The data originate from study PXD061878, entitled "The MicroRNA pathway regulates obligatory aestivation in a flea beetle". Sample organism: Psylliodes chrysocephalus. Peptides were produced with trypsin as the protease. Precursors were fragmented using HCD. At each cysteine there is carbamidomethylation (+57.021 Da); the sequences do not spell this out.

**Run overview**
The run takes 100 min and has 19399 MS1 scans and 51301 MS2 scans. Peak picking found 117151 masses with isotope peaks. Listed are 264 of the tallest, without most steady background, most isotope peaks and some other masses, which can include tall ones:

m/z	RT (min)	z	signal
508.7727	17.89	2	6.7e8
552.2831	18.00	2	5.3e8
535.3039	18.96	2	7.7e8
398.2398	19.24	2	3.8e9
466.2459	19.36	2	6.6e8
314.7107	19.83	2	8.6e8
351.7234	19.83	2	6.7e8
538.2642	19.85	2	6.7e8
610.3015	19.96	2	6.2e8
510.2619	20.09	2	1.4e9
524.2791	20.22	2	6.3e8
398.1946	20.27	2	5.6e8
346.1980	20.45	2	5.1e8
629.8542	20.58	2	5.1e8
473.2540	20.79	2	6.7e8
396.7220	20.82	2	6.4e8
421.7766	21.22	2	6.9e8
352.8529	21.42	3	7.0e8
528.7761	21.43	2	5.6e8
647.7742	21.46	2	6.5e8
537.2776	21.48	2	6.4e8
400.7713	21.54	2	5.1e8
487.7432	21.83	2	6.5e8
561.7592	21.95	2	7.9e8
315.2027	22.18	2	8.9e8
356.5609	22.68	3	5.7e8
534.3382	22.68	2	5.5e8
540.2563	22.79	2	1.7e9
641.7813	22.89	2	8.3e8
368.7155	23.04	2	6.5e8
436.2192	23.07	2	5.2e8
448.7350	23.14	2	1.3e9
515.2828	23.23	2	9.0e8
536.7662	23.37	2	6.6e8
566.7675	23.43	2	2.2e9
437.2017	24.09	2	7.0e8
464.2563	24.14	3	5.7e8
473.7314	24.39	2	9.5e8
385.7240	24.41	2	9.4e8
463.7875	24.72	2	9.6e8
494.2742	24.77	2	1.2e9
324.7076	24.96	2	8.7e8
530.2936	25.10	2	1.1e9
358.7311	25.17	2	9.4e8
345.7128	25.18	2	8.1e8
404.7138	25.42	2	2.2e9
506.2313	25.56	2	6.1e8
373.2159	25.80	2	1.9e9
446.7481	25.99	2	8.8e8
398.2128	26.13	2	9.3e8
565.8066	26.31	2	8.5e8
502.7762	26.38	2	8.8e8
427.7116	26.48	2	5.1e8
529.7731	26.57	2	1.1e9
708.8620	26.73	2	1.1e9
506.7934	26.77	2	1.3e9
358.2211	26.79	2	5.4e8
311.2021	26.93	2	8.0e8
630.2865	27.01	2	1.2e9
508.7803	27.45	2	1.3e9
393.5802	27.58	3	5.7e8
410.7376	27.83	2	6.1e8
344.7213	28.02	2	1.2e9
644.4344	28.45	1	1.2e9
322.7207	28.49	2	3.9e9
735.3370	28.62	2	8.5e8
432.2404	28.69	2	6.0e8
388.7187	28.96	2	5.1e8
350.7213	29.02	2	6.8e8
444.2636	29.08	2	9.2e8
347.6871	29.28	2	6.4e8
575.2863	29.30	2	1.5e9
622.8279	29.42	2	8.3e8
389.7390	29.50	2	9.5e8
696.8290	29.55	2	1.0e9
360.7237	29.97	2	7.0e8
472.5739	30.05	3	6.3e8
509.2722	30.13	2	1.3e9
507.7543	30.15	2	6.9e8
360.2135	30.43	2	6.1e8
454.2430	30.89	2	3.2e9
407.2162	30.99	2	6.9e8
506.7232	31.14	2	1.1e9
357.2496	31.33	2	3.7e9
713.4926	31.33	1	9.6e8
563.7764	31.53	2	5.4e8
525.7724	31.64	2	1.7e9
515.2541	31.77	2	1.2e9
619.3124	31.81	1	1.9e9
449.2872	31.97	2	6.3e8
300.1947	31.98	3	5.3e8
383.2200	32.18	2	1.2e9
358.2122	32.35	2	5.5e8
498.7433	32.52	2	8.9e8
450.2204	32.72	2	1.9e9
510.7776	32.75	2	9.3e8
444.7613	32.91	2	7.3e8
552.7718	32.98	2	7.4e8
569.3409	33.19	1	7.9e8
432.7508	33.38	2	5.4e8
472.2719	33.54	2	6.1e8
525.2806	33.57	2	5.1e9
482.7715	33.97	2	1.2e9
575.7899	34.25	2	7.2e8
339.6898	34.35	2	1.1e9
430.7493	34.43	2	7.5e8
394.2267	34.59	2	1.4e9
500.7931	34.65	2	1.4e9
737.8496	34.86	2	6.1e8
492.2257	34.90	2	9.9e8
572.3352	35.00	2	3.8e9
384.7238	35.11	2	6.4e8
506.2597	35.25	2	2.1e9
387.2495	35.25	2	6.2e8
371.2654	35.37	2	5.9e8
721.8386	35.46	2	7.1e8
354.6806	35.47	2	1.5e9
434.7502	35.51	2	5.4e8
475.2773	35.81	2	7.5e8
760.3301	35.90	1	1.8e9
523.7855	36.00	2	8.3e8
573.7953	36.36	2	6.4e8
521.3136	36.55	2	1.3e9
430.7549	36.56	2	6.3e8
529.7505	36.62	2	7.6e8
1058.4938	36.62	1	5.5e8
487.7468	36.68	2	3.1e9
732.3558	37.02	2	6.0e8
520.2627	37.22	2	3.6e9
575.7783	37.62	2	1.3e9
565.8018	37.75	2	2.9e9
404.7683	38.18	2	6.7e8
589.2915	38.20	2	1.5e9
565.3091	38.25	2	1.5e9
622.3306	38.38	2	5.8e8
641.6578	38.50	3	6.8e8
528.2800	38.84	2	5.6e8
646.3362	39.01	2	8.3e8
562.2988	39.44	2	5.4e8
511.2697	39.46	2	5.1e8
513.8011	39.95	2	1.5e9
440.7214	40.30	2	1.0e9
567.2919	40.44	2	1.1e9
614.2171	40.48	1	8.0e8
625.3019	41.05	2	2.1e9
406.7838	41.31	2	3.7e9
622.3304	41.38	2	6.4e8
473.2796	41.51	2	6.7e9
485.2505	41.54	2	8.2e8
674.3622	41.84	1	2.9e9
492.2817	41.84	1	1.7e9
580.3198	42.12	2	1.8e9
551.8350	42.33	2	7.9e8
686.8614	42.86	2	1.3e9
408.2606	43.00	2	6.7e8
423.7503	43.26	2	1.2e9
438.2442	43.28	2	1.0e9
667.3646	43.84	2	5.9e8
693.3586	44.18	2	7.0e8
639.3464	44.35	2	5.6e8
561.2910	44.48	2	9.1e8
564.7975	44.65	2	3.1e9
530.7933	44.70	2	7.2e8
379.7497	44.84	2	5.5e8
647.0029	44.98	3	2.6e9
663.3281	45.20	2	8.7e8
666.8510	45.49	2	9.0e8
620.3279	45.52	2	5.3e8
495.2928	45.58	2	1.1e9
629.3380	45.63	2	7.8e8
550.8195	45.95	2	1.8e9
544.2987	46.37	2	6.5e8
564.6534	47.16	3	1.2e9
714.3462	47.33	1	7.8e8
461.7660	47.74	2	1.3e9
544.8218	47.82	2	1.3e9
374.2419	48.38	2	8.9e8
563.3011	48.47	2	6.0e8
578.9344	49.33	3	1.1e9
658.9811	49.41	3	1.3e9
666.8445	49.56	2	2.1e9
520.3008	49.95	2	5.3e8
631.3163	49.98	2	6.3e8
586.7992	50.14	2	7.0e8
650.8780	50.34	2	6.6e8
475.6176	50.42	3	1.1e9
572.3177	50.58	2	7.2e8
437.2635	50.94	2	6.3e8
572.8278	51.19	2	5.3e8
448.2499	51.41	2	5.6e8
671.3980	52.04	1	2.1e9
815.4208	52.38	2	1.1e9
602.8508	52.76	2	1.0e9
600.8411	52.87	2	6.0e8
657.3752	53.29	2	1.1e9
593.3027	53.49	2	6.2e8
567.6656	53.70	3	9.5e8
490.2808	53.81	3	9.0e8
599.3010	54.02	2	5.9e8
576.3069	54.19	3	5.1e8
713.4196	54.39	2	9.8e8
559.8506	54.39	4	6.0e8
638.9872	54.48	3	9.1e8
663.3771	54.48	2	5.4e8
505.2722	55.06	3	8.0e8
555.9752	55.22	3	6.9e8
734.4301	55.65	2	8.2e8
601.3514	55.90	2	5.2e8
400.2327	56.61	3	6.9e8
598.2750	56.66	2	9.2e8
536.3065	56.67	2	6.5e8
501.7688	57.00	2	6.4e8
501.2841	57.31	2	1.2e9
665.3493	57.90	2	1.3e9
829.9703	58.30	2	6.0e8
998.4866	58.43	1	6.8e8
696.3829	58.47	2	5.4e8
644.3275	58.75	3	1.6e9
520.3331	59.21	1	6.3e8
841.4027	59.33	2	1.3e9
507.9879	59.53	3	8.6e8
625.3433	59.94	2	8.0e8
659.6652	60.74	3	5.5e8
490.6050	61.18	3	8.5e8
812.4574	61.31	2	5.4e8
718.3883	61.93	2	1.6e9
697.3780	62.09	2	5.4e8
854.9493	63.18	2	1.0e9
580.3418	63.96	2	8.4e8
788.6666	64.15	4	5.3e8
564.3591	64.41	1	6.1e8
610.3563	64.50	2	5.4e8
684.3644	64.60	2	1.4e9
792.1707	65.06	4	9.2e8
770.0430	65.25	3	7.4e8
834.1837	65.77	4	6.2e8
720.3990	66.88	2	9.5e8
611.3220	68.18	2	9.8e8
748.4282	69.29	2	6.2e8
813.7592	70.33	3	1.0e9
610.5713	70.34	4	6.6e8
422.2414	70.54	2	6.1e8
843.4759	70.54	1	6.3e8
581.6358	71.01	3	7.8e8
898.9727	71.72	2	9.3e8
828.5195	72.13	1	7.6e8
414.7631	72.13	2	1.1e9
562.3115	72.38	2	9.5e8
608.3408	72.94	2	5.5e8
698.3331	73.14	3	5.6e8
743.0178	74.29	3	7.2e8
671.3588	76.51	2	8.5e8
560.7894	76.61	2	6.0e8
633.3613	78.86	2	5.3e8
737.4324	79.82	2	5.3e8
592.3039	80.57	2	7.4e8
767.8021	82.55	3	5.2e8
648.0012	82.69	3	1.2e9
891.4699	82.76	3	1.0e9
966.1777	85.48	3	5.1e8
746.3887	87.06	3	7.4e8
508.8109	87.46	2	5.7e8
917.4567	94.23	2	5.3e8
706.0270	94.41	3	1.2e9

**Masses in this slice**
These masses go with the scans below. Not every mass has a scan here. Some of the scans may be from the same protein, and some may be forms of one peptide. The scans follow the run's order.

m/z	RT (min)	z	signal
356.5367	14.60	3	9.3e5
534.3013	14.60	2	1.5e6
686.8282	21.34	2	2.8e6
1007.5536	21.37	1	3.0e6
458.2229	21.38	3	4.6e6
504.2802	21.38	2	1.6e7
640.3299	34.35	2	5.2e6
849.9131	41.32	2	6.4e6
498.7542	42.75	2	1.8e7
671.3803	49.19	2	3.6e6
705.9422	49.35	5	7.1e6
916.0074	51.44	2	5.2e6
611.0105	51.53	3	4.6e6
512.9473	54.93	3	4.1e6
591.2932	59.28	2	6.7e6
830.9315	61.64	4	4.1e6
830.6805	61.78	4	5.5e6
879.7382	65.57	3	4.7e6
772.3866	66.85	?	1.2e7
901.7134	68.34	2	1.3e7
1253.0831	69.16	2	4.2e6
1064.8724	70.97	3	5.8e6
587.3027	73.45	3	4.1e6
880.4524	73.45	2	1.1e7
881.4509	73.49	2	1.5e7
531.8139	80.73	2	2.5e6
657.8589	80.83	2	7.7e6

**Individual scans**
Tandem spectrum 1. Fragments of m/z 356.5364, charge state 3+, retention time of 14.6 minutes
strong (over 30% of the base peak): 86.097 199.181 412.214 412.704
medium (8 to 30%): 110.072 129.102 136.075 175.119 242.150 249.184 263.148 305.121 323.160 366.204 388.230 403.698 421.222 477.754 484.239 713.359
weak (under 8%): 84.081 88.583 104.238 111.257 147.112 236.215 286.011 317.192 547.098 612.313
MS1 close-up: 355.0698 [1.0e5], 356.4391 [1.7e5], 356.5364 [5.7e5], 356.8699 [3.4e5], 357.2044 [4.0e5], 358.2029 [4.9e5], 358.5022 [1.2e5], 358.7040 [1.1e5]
Fragment annotation:
- 86.097: immonium L/I
- 110.072: immonium H
- 175.119: y1
- 199.181: a2
- 242.150: internal LQ
- 263.148: y5 2+
- 317.192: y3
- 388.230: y4
- 412.214: y8-H2O 2+
- 412.704: y8-NH3 2+
- 421.222: y8 2+
- 477.754: y9 2+
- 612.313: y6
- 713.359: y7
Best match: LLQTSHAAAR
Probability correct: 0.99

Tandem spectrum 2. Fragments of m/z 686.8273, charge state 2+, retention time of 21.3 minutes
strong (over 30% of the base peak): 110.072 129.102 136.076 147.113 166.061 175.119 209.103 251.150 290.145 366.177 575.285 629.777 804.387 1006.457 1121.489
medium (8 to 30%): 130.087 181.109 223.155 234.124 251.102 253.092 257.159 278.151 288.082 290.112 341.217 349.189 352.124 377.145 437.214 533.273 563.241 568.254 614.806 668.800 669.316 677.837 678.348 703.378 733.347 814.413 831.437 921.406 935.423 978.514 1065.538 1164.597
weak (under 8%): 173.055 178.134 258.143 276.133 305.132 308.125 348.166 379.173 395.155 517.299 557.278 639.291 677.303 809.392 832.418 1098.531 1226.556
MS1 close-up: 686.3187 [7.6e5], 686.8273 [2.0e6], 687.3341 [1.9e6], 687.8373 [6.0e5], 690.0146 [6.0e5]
Fragment annotation:
- 129.102: y1-H2O
- 130.087: y1-NH3
- 136.076: immonium Y
- 147.113: y1
- 278.151: y2
- 290.112: b3-H2O
- 308.125: b3
- 349.189: y3
- 377.145: b4-H2O
- 395.155: b4
- 533.273: y9 2+
- 557.278: y5-H2O
- 575.285: y5
- 614.806: y10 2+
- 703.378: y6
- 814.413: y7-NH3
- 831.437: y7
- 978.514: y8
- 1006.457: b9-H2O
- 1065.538: y9
- 1226.556: b11
Best match: GSYSFQKPEAMK
Probability correct: 0.90

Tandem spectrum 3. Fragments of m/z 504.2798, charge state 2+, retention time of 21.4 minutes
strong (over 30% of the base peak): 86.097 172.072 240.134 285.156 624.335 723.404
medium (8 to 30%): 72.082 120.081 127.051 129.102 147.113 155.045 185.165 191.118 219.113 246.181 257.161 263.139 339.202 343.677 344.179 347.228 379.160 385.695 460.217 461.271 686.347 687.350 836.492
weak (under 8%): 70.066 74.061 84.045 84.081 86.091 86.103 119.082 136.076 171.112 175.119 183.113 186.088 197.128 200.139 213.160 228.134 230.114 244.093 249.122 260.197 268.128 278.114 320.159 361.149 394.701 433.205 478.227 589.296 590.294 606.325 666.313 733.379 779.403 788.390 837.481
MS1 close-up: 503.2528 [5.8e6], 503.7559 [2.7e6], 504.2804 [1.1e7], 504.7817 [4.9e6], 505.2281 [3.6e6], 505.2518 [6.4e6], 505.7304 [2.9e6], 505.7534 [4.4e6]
Fragment annotation:
- 72.082: immonium V
- 74.061: immonium T
- 84.081: immonium K-NH3
- 86.097: immonium L/I
- 129.102: y1-H2O
- 136.076: immonium Y
- 147.113: y1
- 155.045: b2-NH3
- 172.072: b2
- 185.165: internal IV-CO
- 200.139: internal NI-CO
- 213.160: internal IV
- 228.134: internal NI
- 246.181: y2
- 257.161: a3
- 263.139: internal VY
- 268.128: b3-NH3
- 278.114: internal YN
- 285.156: b3
- 347.228: y3
- 361.149: internal YNT-H2O
- 379.160: internal YNT
- 461.271: y4
- 478.227: internal VYNT
- 606.325: y5-H2O
- 624.335: y5
- 723.404: y6
- 836.492: y7
Best match: GNIVYNTVK
Probability correct: 0.99

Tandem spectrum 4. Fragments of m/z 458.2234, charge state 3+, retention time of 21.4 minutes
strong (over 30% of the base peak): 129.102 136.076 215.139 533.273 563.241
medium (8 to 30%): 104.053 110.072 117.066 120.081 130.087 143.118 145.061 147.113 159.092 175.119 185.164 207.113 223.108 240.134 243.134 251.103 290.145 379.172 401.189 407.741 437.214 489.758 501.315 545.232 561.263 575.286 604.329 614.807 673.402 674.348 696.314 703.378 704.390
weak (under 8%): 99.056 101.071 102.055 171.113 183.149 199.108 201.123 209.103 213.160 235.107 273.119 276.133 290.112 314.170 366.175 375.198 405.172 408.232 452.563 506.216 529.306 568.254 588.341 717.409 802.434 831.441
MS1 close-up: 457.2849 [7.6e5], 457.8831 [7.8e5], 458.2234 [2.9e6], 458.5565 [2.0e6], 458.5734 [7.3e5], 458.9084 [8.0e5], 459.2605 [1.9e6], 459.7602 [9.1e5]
The same neutral mass as scan 2, in a different charge state and at about the same time. The peaks in common include scan 2's y1, y5, y6, y7, y9 2+ and y10 2+.
Fragment annotation:
- 101.071: immonium Q
- 102.055: immonium E
- 104.053: immonium M
- 117.066: a2
- 120.081: immonium F
- 129.102: y1-H2O
- 130.087: y1-NH3
- 136.076: immonium Y
- 145.061: b2
- 147.113: y1
- 290.112: b3-H2O
- 489.758: y8 2+
- 533.273: y9 2+
- 575.286: y5
- 614.807: y10 2+
- 703.378: y6
- 831.441: y7
Best match: GSYSFQKPEAMK
Probability correct: 0.99

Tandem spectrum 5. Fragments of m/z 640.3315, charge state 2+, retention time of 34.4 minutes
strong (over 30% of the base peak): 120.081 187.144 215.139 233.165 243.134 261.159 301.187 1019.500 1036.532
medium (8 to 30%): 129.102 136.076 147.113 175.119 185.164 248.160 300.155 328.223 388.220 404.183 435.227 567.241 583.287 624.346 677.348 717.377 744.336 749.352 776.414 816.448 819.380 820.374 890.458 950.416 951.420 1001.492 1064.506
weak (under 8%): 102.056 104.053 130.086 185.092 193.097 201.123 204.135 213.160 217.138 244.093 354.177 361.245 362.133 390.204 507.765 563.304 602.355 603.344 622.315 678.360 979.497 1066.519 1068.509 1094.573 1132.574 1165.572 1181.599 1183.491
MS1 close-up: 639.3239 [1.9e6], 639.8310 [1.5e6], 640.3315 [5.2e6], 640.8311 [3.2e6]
Fragment annotation:
- 102.056: immonium E
- 120.081: immonium F
- 129.102: y1-H2O
- 130.086: y1-NH3
- 147.113: y1
- 233.165: a2
- 248.160: y2
- 261.159: b2
- 361.245: y3
- 390.204: b3
- 563.304: y5
- 677.348: y6
- 776.414: y7
- 890.458: y8
- 1001.492: y9-H2O
- 1019.500: y9
- 1132.574: y10
Best match: FLENVNSDITK
Probability correct: 0.99

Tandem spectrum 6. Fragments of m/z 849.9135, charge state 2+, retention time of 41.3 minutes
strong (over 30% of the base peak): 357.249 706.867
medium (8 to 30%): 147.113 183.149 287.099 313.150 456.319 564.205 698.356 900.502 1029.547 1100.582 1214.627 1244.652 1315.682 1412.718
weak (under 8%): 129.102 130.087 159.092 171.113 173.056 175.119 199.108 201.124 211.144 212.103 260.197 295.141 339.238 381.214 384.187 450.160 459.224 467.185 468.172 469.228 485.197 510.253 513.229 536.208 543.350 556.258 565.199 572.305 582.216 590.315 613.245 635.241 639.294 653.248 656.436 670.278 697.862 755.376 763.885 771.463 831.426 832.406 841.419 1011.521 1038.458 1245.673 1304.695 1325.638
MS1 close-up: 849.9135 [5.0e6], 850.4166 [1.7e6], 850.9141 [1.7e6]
Fragment annotation:
- 129.102: y1-H2O
- 130.087: y1-NH3
- 147.113: y1
- 171.113: internal PT-CO
- 173.056: b2
- 183.149: internal PI-CO
- 199.108: internal PT
- 201.124: internal LS
- 211.144: internal PI
- 212.103: internal NP
- 260.197: y2
- 287.099: b3
- 295.141: internal NPT-H2O
- 313.150: internal NPT
- 339.238: y3-H2O
- 357.249: y3
- 384.187: internal PTNA
- 456.319: y4
- 467.185: b5-H2O
- 468.172: b5-NH3
- 485.197: b5
- 513.229: internal PTNAE
- 543.350: y5
- 582.216: b6-NH3
- 653.248: b7-NH3
- 656.436: y6
- 670.278: b7
- 697.862: y13-H2O 2+
- 698.356: y13-NH3 2+
- 706.867: y13 2+
- 755.376: y14-NH3 2+
- 763.885: y14 2+
- 771.463: y7
- 900.502: y8
- 1029.547: y9
- 1100.582: y10
- 1214.627: y11
- 1315.682: y12
- 1412.718: y13
Best match: GDNPTNAEEDLSVPIK
Probability correct: 0.99

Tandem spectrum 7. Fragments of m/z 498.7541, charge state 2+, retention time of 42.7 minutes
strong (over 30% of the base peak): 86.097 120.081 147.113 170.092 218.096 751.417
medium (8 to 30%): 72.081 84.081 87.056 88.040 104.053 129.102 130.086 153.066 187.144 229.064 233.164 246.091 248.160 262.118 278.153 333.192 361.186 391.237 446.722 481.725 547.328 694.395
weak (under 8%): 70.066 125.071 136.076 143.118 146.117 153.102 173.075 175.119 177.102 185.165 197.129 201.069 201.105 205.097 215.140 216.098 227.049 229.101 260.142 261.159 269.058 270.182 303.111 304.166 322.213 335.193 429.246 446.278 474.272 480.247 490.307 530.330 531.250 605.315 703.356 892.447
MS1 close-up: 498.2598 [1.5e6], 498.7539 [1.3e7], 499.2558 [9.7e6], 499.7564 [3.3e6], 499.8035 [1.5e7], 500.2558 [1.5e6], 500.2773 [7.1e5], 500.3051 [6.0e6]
Fragment annotation:
- 72.081: immonium V
- 84.081: immonium K-NH3
- 86.097: immonium L/I
- 87.056: a1
- 104.053: immonium M
- 120.081: immonium F
- 129.102: y1-H2O
- 130.086: y1-NH3
- 147.113: y1
- 177.102: internal GF-CO
- 205.097: internal GF
- 218.096: a2
- 229.064: b2-NH3
- 246.091: b2
- 260.142: y2-H2O
- 262.118: internal GFG
- 270.182: internal GVI
- 278.153: y2
- 303.111: b3
- 304.166: internal FGV
- 361.186: internal GFGV
- 391.237: y3
- 490.307: y4
- 547.328: y5
- 694.395: y6
- 751.417: y7
Best match: NMGFGVIMK
Probability correct: 0.99

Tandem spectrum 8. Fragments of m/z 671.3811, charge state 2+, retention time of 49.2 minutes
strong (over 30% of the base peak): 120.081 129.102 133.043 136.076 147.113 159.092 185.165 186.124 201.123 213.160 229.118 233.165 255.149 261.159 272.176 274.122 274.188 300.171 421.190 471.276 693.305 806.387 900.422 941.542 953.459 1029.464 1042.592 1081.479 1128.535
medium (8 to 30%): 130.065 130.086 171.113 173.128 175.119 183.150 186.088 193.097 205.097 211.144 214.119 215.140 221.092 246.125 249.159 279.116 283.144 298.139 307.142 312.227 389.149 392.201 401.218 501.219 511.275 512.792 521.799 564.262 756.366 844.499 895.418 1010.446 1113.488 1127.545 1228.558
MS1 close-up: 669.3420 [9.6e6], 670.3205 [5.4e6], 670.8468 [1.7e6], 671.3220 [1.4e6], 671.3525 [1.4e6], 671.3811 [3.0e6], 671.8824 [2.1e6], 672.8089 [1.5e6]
Fragment annotation:
- 129.102: y1-H2O
- 130.086: y1-NH3
- 147.113: y1
- 159.092: immonium W
- 272.176: a2
- 300.171: b2
- 401.218: b3
- 471.276: y9 2+
- 512.792: y10-H2O 2+
- 521.799: y10 2+
- 941.542: y9
- 1042.592: y10
Best match: WLTPSNINVAVK
Probability correct: 0.75

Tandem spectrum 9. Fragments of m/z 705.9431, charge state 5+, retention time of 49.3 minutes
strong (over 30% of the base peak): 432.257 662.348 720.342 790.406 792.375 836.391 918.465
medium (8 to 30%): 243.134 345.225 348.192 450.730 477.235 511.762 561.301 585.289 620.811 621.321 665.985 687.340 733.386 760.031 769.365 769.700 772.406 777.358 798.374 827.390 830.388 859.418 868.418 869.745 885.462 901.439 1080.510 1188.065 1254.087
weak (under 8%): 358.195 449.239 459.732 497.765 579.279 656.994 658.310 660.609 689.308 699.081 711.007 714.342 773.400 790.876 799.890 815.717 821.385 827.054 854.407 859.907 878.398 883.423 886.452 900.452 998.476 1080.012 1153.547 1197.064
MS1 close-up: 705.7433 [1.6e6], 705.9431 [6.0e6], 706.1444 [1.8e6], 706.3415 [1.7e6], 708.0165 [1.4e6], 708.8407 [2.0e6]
Fragment annotation:
- 345.225: y3
- 358.195: y7-H2O 2+
- 432.257: y4
- 450.730: y9-H2O 2+
- 459.732: y9 2+
- 511.762: b9 2+
- 561.301: y5
- 579.279: b16 3+
- 620.811: b11 2+
- 662.348: y6
- 665.985: b18 3+
- 720.342: b19 3+
- 733.386: y7
- 769.365: b20 3+
- 769.700: b20 3+ isotope
- 790.406: y8
- 790.876: b15-H2O 2+
- 798.374: b21 3+
- 799.890: b15 2+
- 836.391: b22 3+
- 859.418: b16-H2O 2+
- 859.907: b16-NH3 2+
- 868.418: b16 2+
- 885.462: b8
- 900.452: y9-H2O
- 901.439: y9-NH3
- 918.465: y9
- 998.476: b18 2+
- 1080.012: b19 2+
- 1080.510: b19 2+ isotope
- 1153.547: b20 2+
- 1188.065: b21-H2O 2+
- 1197.064: b21 2+
- 1254.087: b22 2+
Best match: NVDGRPFVHFAGEATHPYYFSNVQGATESGLR selected as M+2
Probability correct: 0.98

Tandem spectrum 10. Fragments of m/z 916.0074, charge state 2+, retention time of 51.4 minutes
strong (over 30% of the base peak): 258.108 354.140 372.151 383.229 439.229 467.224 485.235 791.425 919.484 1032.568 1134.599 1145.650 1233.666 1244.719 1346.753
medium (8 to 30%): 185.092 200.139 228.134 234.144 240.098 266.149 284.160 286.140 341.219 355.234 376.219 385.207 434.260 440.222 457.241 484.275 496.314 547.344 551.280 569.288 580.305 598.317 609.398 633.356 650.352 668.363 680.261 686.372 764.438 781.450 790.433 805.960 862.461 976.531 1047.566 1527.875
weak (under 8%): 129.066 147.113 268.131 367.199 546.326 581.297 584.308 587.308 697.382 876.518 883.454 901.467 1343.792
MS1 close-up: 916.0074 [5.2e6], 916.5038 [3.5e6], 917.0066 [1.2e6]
Fragment annotation:
- 147.113: y1
- 185.092: b2-H2O
- 200.139: y2-H2O
- 266.149: internal PSV-H2O
- 284.160: internal PSV
- 286.140: b3-H2O
- 355.234: internal IIGA
- 376.219: y4
- 383.229: internal PSVV
- 385.207: internal TPSV
- 496.314: internal PSVVI
- 546.326: y6
- 569.288: b6-H2O
- 587.308: b6
- 609.398: internal PSVVII
- 633.356: y7
- 668.363: b7-H2O
- 686.372: b7
- 764.438: y17 2+
- 781.450: b8-H2O
- 791.425: y9
- 805.960: y18-H2O 2+
- 862.461: y10
- 901.467: y11-H2O
- 919.484: y11
- 1032.568: y12
- 1145.650: y13
- 1244.719: y14
- 1343.792: y15
- 1527.875: y17
Best match: TTTPSVVIIGAGTSGLSAAK
Probability correct: 0.99

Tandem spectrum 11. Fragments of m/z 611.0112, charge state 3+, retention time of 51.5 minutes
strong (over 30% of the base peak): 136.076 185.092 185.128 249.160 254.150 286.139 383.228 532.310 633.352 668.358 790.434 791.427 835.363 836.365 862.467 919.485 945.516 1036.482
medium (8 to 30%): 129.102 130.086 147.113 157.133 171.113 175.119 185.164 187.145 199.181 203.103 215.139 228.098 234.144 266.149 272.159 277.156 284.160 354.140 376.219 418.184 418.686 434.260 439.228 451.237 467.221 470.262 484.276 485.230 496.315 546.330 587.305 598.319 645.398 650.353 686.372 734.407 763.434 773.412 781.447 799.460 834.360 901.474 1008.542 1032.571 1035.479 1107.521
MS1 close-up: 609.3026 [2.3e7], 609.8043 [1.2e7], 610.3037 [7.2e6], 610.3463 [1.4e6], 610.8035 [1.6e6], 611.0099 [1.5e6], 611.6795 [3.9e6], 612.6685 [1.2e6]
The same neutral mass as scan 10, at another charge and at about the same time. The peaks in common include scan 10's y1, y4, y6, y7, y9, y10, y11 and y12.
Fragment annotation:
- 129.102: y1-H2O
- 130.086: y1-NH3
- 147.113: y1
- 185.092: b2-H2O
- 203.103: b2
- 266.149: internal PSV-H2O
- 272.159: y3-NH3
- 284.160: internal PSV
- 286.139: b3-H2O
- 376.219: y4
- 383.228: internal PSVV
- 451.237: y11-H2O 2+
- 496.315: internal PSVVI
- 546.330: y6
- 587.305: b6
- 633.352: y7
- 668.358: b7-H2O
- 686.372: b7
- 734.407: y8
- 773.412: y9-H2O
- 781.447: b8-H2O
- 791.427: y9
- 799.460: b8
- 862.467: y10
- 901.474: y11-H2O
- 919.485: y11
- 1032.571: y12
Best match: TTTPSVVIIGAGTSGLSAAK
Probability correct: 0.99

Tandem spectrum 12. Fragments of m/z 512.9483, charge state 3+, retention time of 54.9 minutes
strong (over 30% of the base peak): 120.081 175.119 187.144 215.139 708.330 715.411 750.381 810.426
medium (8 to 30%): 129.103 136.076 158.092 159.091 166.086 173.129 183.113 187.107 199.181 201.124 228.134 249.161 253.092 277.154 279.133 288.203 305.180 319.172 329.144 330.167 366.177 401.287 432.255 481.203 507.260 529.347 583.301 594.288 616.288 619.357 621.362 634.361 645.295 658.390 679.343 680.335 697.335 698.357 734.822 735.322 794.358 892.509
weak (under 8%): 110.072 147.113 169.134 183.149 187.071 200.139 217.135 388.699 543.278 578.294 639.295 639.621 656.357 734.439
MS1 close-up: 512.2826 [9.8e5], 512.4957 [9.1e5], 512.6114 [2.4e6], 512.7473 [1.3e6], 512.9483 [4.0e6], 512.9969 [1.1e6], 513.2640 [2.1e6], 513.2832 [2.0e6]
Fragment annotation:
- 110.072: immonium H
- 158.092: y1-NH3
- 175.119: y1
- 253.092: b2
- 288.203: y2
- 366.177: b3
- 401.287: y3
- 481.203: b4
- 529.347: y4
- 594.288: b5
- 658.390: y5
- 680.335: a6
- 708.330: b6
- 715.411: y6
Best match: DHIDLNIGEQLIR selected as M+1
Probability correct: 0.90

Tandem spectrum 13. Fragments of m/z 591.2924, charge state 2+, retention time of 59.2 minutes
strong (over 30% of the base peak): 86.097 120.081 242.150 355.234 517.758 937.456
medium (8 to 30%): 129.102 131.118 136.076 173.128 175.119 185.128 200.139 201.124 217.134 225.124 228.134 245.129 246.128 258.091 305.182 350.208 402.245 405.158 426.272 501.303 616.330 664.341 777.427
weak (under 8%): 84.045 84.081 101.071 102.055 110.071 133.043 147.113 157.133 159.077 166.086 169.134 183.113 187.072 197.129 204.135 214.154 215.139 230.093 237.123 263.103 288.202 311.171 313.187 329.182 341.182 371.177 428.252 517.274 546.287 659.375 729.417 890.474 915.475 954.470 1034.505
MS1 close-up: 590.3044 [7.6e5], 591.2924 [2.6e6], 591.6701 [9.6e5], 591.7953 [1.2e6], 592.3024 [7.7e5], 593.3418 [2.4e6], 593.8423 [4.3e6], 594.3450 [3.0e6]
Fragment annotation:
- 86.097: immonium L/I
- 120.081: immonium F
- 133.043: immonium C(cam)
- 175.119: y1
- 217.134: a2
- 245.129: b2
- 288.202: y2
- 371.177: internal PCI
- 402.245: y3
- 405.158: b3
- 517.274: y4
- 517.758: y8 2+
- 664.341: y5
- 777.427: y6
- 937.456: y7
- 1034.505: y8
Best match: FPCIFDNLR
Probability correct: 0.99

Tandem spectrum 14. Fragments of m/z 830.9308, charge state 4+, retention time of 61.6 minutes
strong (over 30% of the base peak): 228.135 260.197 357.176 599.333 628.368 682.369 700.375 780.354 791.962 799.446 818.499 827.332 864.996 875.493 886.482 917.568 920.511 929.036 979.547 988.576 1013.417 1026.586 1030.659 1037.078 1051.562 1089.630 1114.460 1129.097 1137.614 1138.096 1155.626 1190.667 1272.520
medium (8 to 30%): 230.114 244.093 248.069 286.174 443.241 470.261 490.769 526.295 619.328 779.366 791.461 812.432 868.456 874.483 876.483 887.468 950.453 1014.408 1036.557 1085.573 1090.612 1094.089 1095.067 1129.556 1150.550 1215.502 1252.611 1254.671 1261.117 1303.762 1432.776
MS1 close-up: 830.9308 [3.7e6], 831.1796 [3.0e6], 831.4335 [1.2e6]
Fragment annotation:
- 260.197: y2
- 443.241: b3
- 599.333: b5
- 682.369: b6-H2O
- 700.375: b6
- 791.461: y15 2+
- 791.962: y15 2+ isotope
- 799.446: b7
- 818.499: y8
- 864.996: y16 2+
- 868.456: b8-H2O
- 886.482: b8
- 917.568: y9
- 920.511: y17-NH3 2+
- 929.036: y17 2+
- 979.547: y18 2+
- 1030.659: y10
- 1036.557: y19 2+
- 1085.573: y20-NH3 2+
- 1094.089: y20 2+
- 1129.097: y21-NH3 2+
- 1137.614: y21 2+
- 1252.611: y23-NH3 2+
- 1261.117: y23 2+
Best match: KWQGVTVSCSDNTQFVTDHVIVTTSLGVLK selected as M+1
Probability correct: 0.95

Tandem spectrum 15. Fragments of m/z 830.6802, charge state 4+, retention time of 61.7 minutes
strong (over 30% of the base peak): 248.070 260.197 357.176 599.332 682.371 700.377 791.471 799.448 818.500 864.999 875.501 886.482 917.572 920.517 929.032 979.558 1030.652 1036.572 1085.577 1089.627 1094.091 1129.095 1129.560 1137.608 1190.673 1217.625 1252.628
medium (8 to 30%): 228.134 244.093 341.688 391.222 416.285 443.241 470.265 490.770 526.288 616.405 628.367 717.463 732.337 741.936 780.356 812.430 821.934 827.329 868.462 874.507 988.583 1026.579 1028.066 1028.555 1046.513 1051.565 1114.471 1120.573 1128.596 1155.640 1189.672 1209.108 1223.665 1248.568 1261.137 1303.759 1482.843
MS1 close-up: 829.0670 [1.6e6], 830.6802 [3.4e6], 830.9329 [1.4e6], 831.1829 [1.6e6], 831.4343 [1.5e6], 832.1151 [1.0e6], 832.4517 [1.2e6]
Fragment annotation:
- 248.070: internal SC
- 260.197: y2
- 341.688: b6-H2O 2+
- 391.222: b7-H2O 2+
- 416.285: y4
- 443.241: b3
- 599.332: b5
- 616.405: y6
- 682.371: b6-H2O
- 700.377: b6
- 717.463: y7
- 732.337: b13 2+
- 741.936: y14 2+
- 791.471: y15 2+
- 799.448: b7
- 818.500: y8
- 864.999: y16 2+
- 868.462: b8-H2O
- 886.482: b8
- 917.572: y9
- 920.517: y17-NH3 2+
- 929.032: y17 2+
- 979.558: y18 2+
- 1028.066: y19-NH3 2+
- 1030.652: y10
- 1036.572: y19 2+
- 1046.513: b9
- 1085.577: y20-NH3 2+
- 1094.091: y20 2+
- 1128.596: y21-H2O 2+
- 1129.095: y21-NH3 2+
- 1137.608: y21 2+
- 1209.108: y22-NH3 2+
- 1217.625: y22 2+
- 1248.568: b11
- 1252.628: y23-NH3 2+
- 1261.137: y23 2+
- 1482.843: y14
Best match: KWQGVTVSCSDNTQFVTDHVIVTTSLGVLK
Probability correct: 0.99

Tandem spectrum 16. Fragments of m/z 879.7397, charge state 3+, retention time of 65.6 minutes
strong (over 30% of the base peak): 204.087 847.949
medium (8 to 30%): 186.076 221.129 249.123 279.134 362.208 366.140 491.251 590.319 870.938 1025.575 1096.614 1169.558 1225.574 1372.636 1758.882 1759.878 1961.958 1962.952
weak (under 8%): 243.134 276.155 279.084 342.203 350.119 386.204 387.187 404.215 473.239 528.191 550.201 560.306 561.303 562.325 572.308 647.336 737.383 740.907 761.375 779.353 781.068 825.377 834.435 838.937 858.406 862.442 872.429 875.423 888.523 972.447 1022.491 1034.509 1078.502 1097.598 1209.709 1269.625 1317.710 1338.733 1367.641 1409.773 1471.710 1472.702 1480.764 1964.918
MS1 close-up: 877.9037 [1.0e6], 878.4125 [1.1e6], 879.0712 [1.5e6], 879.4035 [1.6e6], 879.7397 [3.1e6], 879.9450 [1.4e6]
Fragment annotation:
- 186.076: ox HexNAc-H2O
- 204.087: ox HexNAc
- 221.129: a2
- 243.134: internal LE
- 249.123: b2
- 276.155: y2
- 342.203: internal LEV
- 362.208: b3
- 366.140: ox HexHexNAc
- 386.204: y3-H2O
- 387.187: y3-NH3
- 404.215: y3
- 473.239: b4-H2O
- 491.251: b4
- 528.191: ox Hex2HexNAc
- 560.306: y5
- 562.325: a5
- 572.308: b5-H2O
- 590.319: b5
- 647.336: y6
- 737.383: b6
- 761.375: y7
- 875.423: y8
- 1022.491: y9
- 1169.558: y10
- 1758.882: Y0
- 1759.878: Y0 isotope
- 1961.958: Y1
- 1962.952: Y1 isotope
Best match: TFLEVFFNNSGVQEK with an N-glycan of about 876 Da, composition not settled, taking the precursor as the M+2 isotope peak
Probability correct: 0.90

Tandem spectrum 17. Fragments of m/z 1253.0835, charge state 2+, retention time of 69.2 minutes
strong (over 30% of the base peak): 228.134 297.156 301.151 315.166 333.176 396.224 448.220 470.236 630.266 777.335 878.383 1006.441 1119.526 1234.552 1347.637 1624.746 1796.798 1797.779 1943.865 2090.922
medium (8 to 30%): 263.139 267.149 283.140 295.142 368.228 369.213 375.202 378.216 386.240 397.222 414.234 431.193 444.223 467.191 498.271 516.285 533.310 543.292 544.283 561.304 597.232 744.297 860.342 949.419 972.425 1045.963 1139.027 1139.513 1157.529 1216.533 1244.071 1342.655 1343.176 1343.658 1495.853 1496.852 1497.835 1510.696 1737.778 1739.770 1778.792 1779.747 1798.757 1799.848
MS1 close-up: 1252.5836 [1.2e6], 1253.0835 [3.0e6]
Fragment annotation:
- 228.134: b2
- 267.149: internal FF-CO
- 283.140: internal NSV-H2O
- 295.142: internal FF
- 297.156: b3-H2O
- 301.151: internal NSV
- 315.166: b3
- 333.176: y3
- 386.240: a4
- 396.224: b4-H2O
- 414.234: b4
- 448.220: internal NSVF
- 467.191: internal FFGD
- 470.236: y4
- 533.310: a5
- 543.292: b5-H2O
- 561.304: b5
- 630.266: y5
- 777.335: y6
- 878.383: y7
- 949.419: y8
- 972.425: y17 2+
- 1006.441: y9
- 1045.963: y18 2+
- 1119.526: y10
- 1139.027: y20 2+
- 1139.513: b10-H2O
- 1157.529: b10
- 1216.533: y11-H2O
- 1234.552: y11
- 1244.071: parent-NH3 2+
- 1347.637: y12
- 1510.696: y13
- 1624.746: y14
- 1739.770: y15
- 1778.792: y16-H2O
- 1796.798: y16
- 1943.865: y17
- 2090.922: y18
Best match: INSVFFGDNYIDLGATFCHGEK selected as M+1
Probability correct: 0.99

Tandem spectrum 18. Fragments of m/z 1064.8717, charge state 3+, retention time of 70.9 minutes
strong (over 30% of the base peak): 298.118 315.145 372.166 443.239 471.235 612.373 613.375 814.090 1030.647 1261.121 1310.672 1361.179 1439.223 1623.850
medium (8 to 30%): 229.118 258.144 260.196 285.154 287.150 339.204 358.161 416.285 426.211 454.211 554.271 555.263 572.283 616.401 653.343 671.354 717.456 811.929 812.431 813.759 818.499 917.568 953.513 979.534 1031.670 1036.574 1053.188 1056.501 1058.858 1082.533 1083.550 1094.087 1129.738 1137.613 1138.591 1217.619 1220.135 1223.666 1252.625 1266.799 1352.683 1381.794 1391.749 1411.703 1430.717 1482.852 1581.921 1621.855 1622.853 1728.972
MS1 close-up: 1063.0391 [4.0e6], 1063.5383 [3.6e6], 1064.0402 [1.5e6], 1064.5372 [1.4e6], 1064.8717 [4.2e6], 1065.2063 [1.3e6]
Fragment annotation:
- 258.144: internal GVT
- 260.196: y2
- 285.154: internal QGV
- 287.150: a2
- 298.118: b2-NH3
- 315.145: b2
- 372.166: b3
- 416.285: y4
- 443.239: a4
- 454.211: b4-NH3
- 471.235: b4
- 554.271: b5-H2O
- 555.263: b5-NH3
- 572.283: b5
- 616.401: y6
- 653.343: b6-H2O
- 671.354: b6
- 717.456: y7
- 818.499: y8
- 917.568: y9
- 979.534: y18 2+
- 1030.647: y10
- 1036.574: y19 2+
- 1058.858: parent-NH3 3+
- 1094.087: y20 2+
- 1129.738: y11
- 1137.613: y21 2+
- 1217.619: y22 2+
- 1252.625: y23-NH3 2+
- 1261.121: y23 2+
- 1266.799: y12
- 1310.672: y24 2+
- 1352.683: y25-NH3 2+
- 1361.179: y25 2+
- 1381.794: y13
- 1430.717: y27-NH3 2+
- 1439.223: y27 2+
- 1482.852: y14
- 1581.921: y15
- 1728.972: y16
Best match: WQGVTVSCSDNTQFVTDHVIVTTSLGVLK selected as M+1
Probability correct: 0.99

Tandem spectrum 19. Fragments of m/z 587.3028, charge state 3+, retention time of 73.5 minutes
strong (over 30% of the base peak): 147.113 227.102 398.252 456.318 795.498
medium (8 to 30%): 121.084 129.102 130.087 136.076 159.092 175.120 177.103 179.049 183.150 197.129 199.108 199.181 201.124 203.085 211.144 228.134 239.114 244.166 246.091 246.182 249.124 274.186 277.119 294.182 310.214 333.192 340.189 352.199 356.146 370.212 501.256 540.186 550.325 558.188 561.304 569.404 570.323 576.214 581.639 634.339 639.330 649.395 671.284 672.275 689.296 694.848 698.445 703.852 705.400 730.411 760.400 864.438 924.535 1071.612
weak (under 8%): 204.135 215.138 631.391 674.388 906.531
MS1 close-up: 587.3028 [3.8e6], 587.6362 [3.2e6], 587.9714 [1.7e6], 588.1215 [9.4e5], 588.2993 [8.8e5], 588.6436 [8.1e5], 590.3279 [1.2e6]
Fragment annotation:
- 129.102: y1-H2O
- 130.087: y1-NH3
- 147.113: y1
- 183.150: internal LP-CO
- 199.108: internal EP-CO
- 201.124: internal SL
- 211.144: internal LP
- 227.102: internal EP
- 246.091: internal NM
- 246.182: y2
- 249.124: internal FE-CO
- 277.119: internal FE
- 310.214: internal PLV
- 340.189: internal PEL
- 356.146: internal EPE
- 398.252: y7 2+
- 456.318: y4
- 550.325: internal PELPL
- 569.404: y5
- 576.214: b5
- 649.395: internal PELPLV
- 671.284: b6-H2O
- 672.275: b6-NH3
- 689.296: b6
- 698.445: y6
- 795.498: y7
- 906.531: y8-H2O
- 924.535: y8
- 1071.612: y9
Best match: ENMNSLFEPELPLVK
Probability correct: 0.99

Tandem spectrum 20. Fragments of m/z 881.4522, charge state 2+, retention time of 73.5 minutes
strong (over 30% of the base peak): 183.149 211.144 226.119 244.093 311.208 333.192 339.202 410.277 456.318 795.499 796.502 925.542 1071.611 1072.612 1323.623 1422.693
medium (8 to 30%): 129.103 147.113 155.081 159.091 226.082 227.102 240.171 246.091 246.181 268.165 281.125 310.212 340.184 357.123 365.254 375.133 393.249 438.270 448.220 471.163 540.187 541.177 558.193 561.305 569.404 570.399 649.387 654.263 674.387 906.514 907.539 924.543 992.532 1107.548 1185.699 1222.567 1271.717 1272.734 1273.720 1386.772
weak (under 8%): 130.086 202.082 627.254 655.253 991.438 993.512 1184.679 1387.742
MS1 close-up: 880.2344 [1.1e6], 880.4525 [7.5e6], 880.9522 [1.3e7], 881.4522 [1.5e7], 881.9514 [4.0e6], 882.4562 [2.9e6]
Fragment annotation:
- 129.103: y1-H2O
- 130.086: y1-NH3
- 147.113: y1
- 226.082: b2-H2O
- 244.093: b2
- 246.181: y2
- 310.212: internal PLV
- 340.184: internal PEL
- 357.123: b3-H2O
- 375.133: b3
- 456.318: y4
- 471.163: b4-H2O
- 558.193: b5-H2O
- 569.404: y5
- 649.387: internal PELPLV
- 795.499: y7
- 796.502: y7 isotope
- 924.543: y8
- 925.542: y8 isotope
- 1071.611: y9
- 1072.612: y9 isotope
- 1271.717: y11
Best match: ENMNSLFEPELPLVK selected as M+2
Probability correct: 0.99

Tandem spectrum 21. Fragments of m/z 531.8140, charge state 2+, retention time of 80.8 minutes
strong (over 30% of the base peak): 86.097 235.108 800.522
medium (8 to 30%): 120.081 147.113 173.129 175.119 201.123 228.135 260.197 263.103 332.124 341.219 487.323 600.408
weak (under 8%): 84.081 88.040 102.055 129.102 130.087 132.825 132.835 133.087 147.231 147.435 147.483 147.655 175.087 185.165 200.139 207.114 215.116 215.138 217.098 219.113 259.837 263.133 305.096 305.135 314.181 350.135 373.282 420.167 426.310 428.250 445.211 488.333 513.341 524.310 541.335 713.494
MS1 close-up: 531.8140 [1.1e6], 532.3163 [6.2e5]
Fragment annotation:
- 84.081: immonium K-NH3
- 86.097: immonium L/I
- 88.040: a1
- 120.081: immonium F
- 129.102: y1-H2O
- 130.087: y1-NH3
- 147.113: y1
- 173.129: internal SL-CO
- 200.139: internal IN-CO
- 201.123: internal SL
- 228.135: internal IN
- 235.108: a2
- 260.197: y2
- 263.103: b2
- 332.124: b3-H2O
- 341.219: internal LIN
- 350.135: b3
- 373.282: y3
- 428.250: internal SLIN
- 445.211: b4-H2O
- 487.323: y4
- 600.408: y5
- 713.494: y6
- 800.522: y7
Best match: DFSLINLLK
Probability correct: 0.99

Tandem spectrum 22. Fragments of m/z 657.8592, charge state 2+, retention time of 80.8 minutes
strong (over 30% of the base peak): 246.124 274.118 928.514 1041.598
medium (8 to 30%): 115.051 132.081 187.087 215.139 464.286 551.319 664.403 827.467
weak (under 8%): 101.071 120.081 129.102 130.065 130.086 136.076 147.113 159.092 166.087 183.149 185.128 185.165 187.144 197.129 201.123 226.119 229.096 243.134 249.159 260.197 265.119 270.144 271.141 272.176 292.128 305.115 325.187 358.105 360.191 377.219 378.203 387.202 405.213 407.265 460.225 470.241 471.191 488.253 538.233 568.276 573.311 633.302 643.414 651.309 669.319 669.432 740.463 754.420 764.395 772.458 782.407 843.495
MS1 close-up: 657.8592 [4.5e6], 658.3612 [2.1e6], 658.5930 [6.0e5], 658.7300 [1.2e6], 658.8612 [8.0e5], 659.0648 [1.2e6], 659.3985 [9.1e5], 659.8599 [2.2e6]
Fragment annotation:
- 120.081: immonium F
- 129.102: y1-H2O
- 130.086: y1-NH3
- 136.076: immonium Y
- 147.113: y1
- 159.092: immonium W
- 187.144: internal IT-CO
- 197.129: internal IT-H2O
- 201.123: internal IS
- 215.139: internal IT
- 246.124: a2
- 260.197: y2
- 265.119: internal TY
- 274.118: b2
- 292.128: internal SGF
- 360.191: internal ITY-H2O
- 378.203: internal ITY
- 387.202: b3
- 405.213: internal ISGF
- 407.265: y3
- 464.286: y4
- 470.241: b4-H2O
- 488.253: b4
- 551.319: y5
- 633.302: b5-H2O
- 651.309: b5
- 664.403: y6
- 764.395: b6
- 827.467: y7
- 928.514: y8
- 1041.598: y9
Best match: SWITYISGFLK
Probability correct: 0.99

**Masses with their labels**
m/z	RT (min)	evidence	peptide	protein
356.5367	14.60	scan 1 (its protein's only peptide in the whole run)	LLQTSHAAAR	Uncharacterized protein (A0A9P0GMM2) (rests on one peptide)
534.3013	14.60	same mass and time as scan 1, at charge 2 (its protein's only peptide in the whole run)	LLQTSHAAAR	Uncharacterized protein (A0A9P0GMM2) (rests on one peptide)
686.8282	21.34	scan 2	GSYSFQKPEAMK	Amine oxidase (A0A9P0GFJ3)
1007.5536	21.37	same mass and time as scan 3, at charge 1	GNIVYNTVK	Amine oxidase (A0A9P0GFJ3)
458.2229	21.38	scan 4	GSYSFQKPEAMK	Amine oxidase (A0A9P0GFJ3)
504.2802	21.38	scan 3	GNIVYNTVK	Amine oxidase (A0A9P0GFJ3)
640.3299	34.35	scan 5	FLENVNSDITK	CRAL-TRIO domain-containing protein (A0A9P0CU28)
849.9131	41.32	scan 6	GDNPTNAEEDLSVPIK	Amine oxidase (A0A9P0GFJ3)
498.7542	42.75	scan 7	NMGFGVIMK	Amine oxidase (A0A9P0GFJ3)
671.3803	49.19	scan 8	WLTPSNINVAVK (uncertain)	CRAL-TRIO domain-containing protein (A0A9P0CU28), if the peptide is right
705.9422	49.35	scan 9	NVDGRPFVHFAGEATHPYYFSNVQGATESGLR selected as M+2	Amine oxidase (A0A9P0GFJ3)
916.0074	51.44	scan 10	TTTPSVVIIGAGTSGLSAAK	Amine oxidase (A0A9P0GFJ3)
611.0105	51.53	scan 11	TTTPSVVIIGAGTSGLSAAK	Amine oxidase (A0A9P0GFJ3)
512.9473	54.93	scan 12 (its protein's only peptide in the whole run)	DHIDLNIGEQLIR selected as M+1	Uncharacterized protein (A0A9P0CJW2) (rests on one peptide)
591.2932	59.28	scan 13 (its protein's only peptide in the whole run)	FPCIFDNLR	Uncharacterized protein (A0A9P0CJW2) (rests on one peptide)
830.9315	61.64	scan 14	KWQGVTVSCSDNTQFVTDHVIVTTSLGVLK selected as M+1	Amine oxidase (A0A9P0GFJ3)
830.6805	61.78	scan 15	KWQGVTVSCSDNTQFVTDHVIVTTSLGVLK	Amine oxidase (A0A9P0GFJ3)
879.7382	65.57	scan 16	TFLEVFFNNSGVQEK with an N-glycan of about 876 Da, composition not settled, taking the precursor as the M+2 isotope peak	Amine oxidase (A0A9P0GFJ3)
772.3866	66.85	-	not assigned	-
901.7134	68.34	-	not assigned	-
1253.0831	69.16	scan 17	INSVFFGDNYIDLGATFCHGEK selected as M+1	Amine oxidase (A0A9P0GFJ3)
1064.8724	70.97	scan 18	WQGVTVSCSDNTQFVTDHVIVTTSLGVLK selected as M+1	Amine oxidase (A0A9P0GFJ3)
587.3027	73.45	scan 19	ENMNSLFEPELPLVK	Amine oxidase (A0A9P0GFJ3)
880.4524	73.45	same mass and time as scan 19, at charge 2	ENMNSLFEPELPLVK	Amine oxidase (A0A9P0GFJ3)
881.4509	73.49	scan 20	ENMNSLFEPELPLVK selected as M+2	Amine oxidase (A0A9P0GFJ3)
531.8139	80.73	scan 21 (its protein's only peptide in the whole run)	DFSLINLLK	Protein ABHD18 (A0A9P0CKI0) (rests on one peptide)
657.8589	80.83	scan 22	SWITYISGFLK	Amine oxidase (A0A9P0GFJ3)

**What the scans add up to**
- Scans 2, 3, 4, 6, 7, 9, 10, 11, 14, 15, 16, 17, 18, 19, 20 and 22: 12 peptides of Amine oxidase (PSYICH_LOCUS12640, A0A9P0GFJ3). These scans cover residues 20-39, 62-92, 215-229, 246-290, 296-304, 347-357 and 422-481 of its 491 residues.
- Scans 12 and 13: 2 peptides of Uncharacterized protein (PSYICH_LOCUS1011, A0A9P0CJW2). These scans cover residues 369-381 and 421-429 of its 529 residues.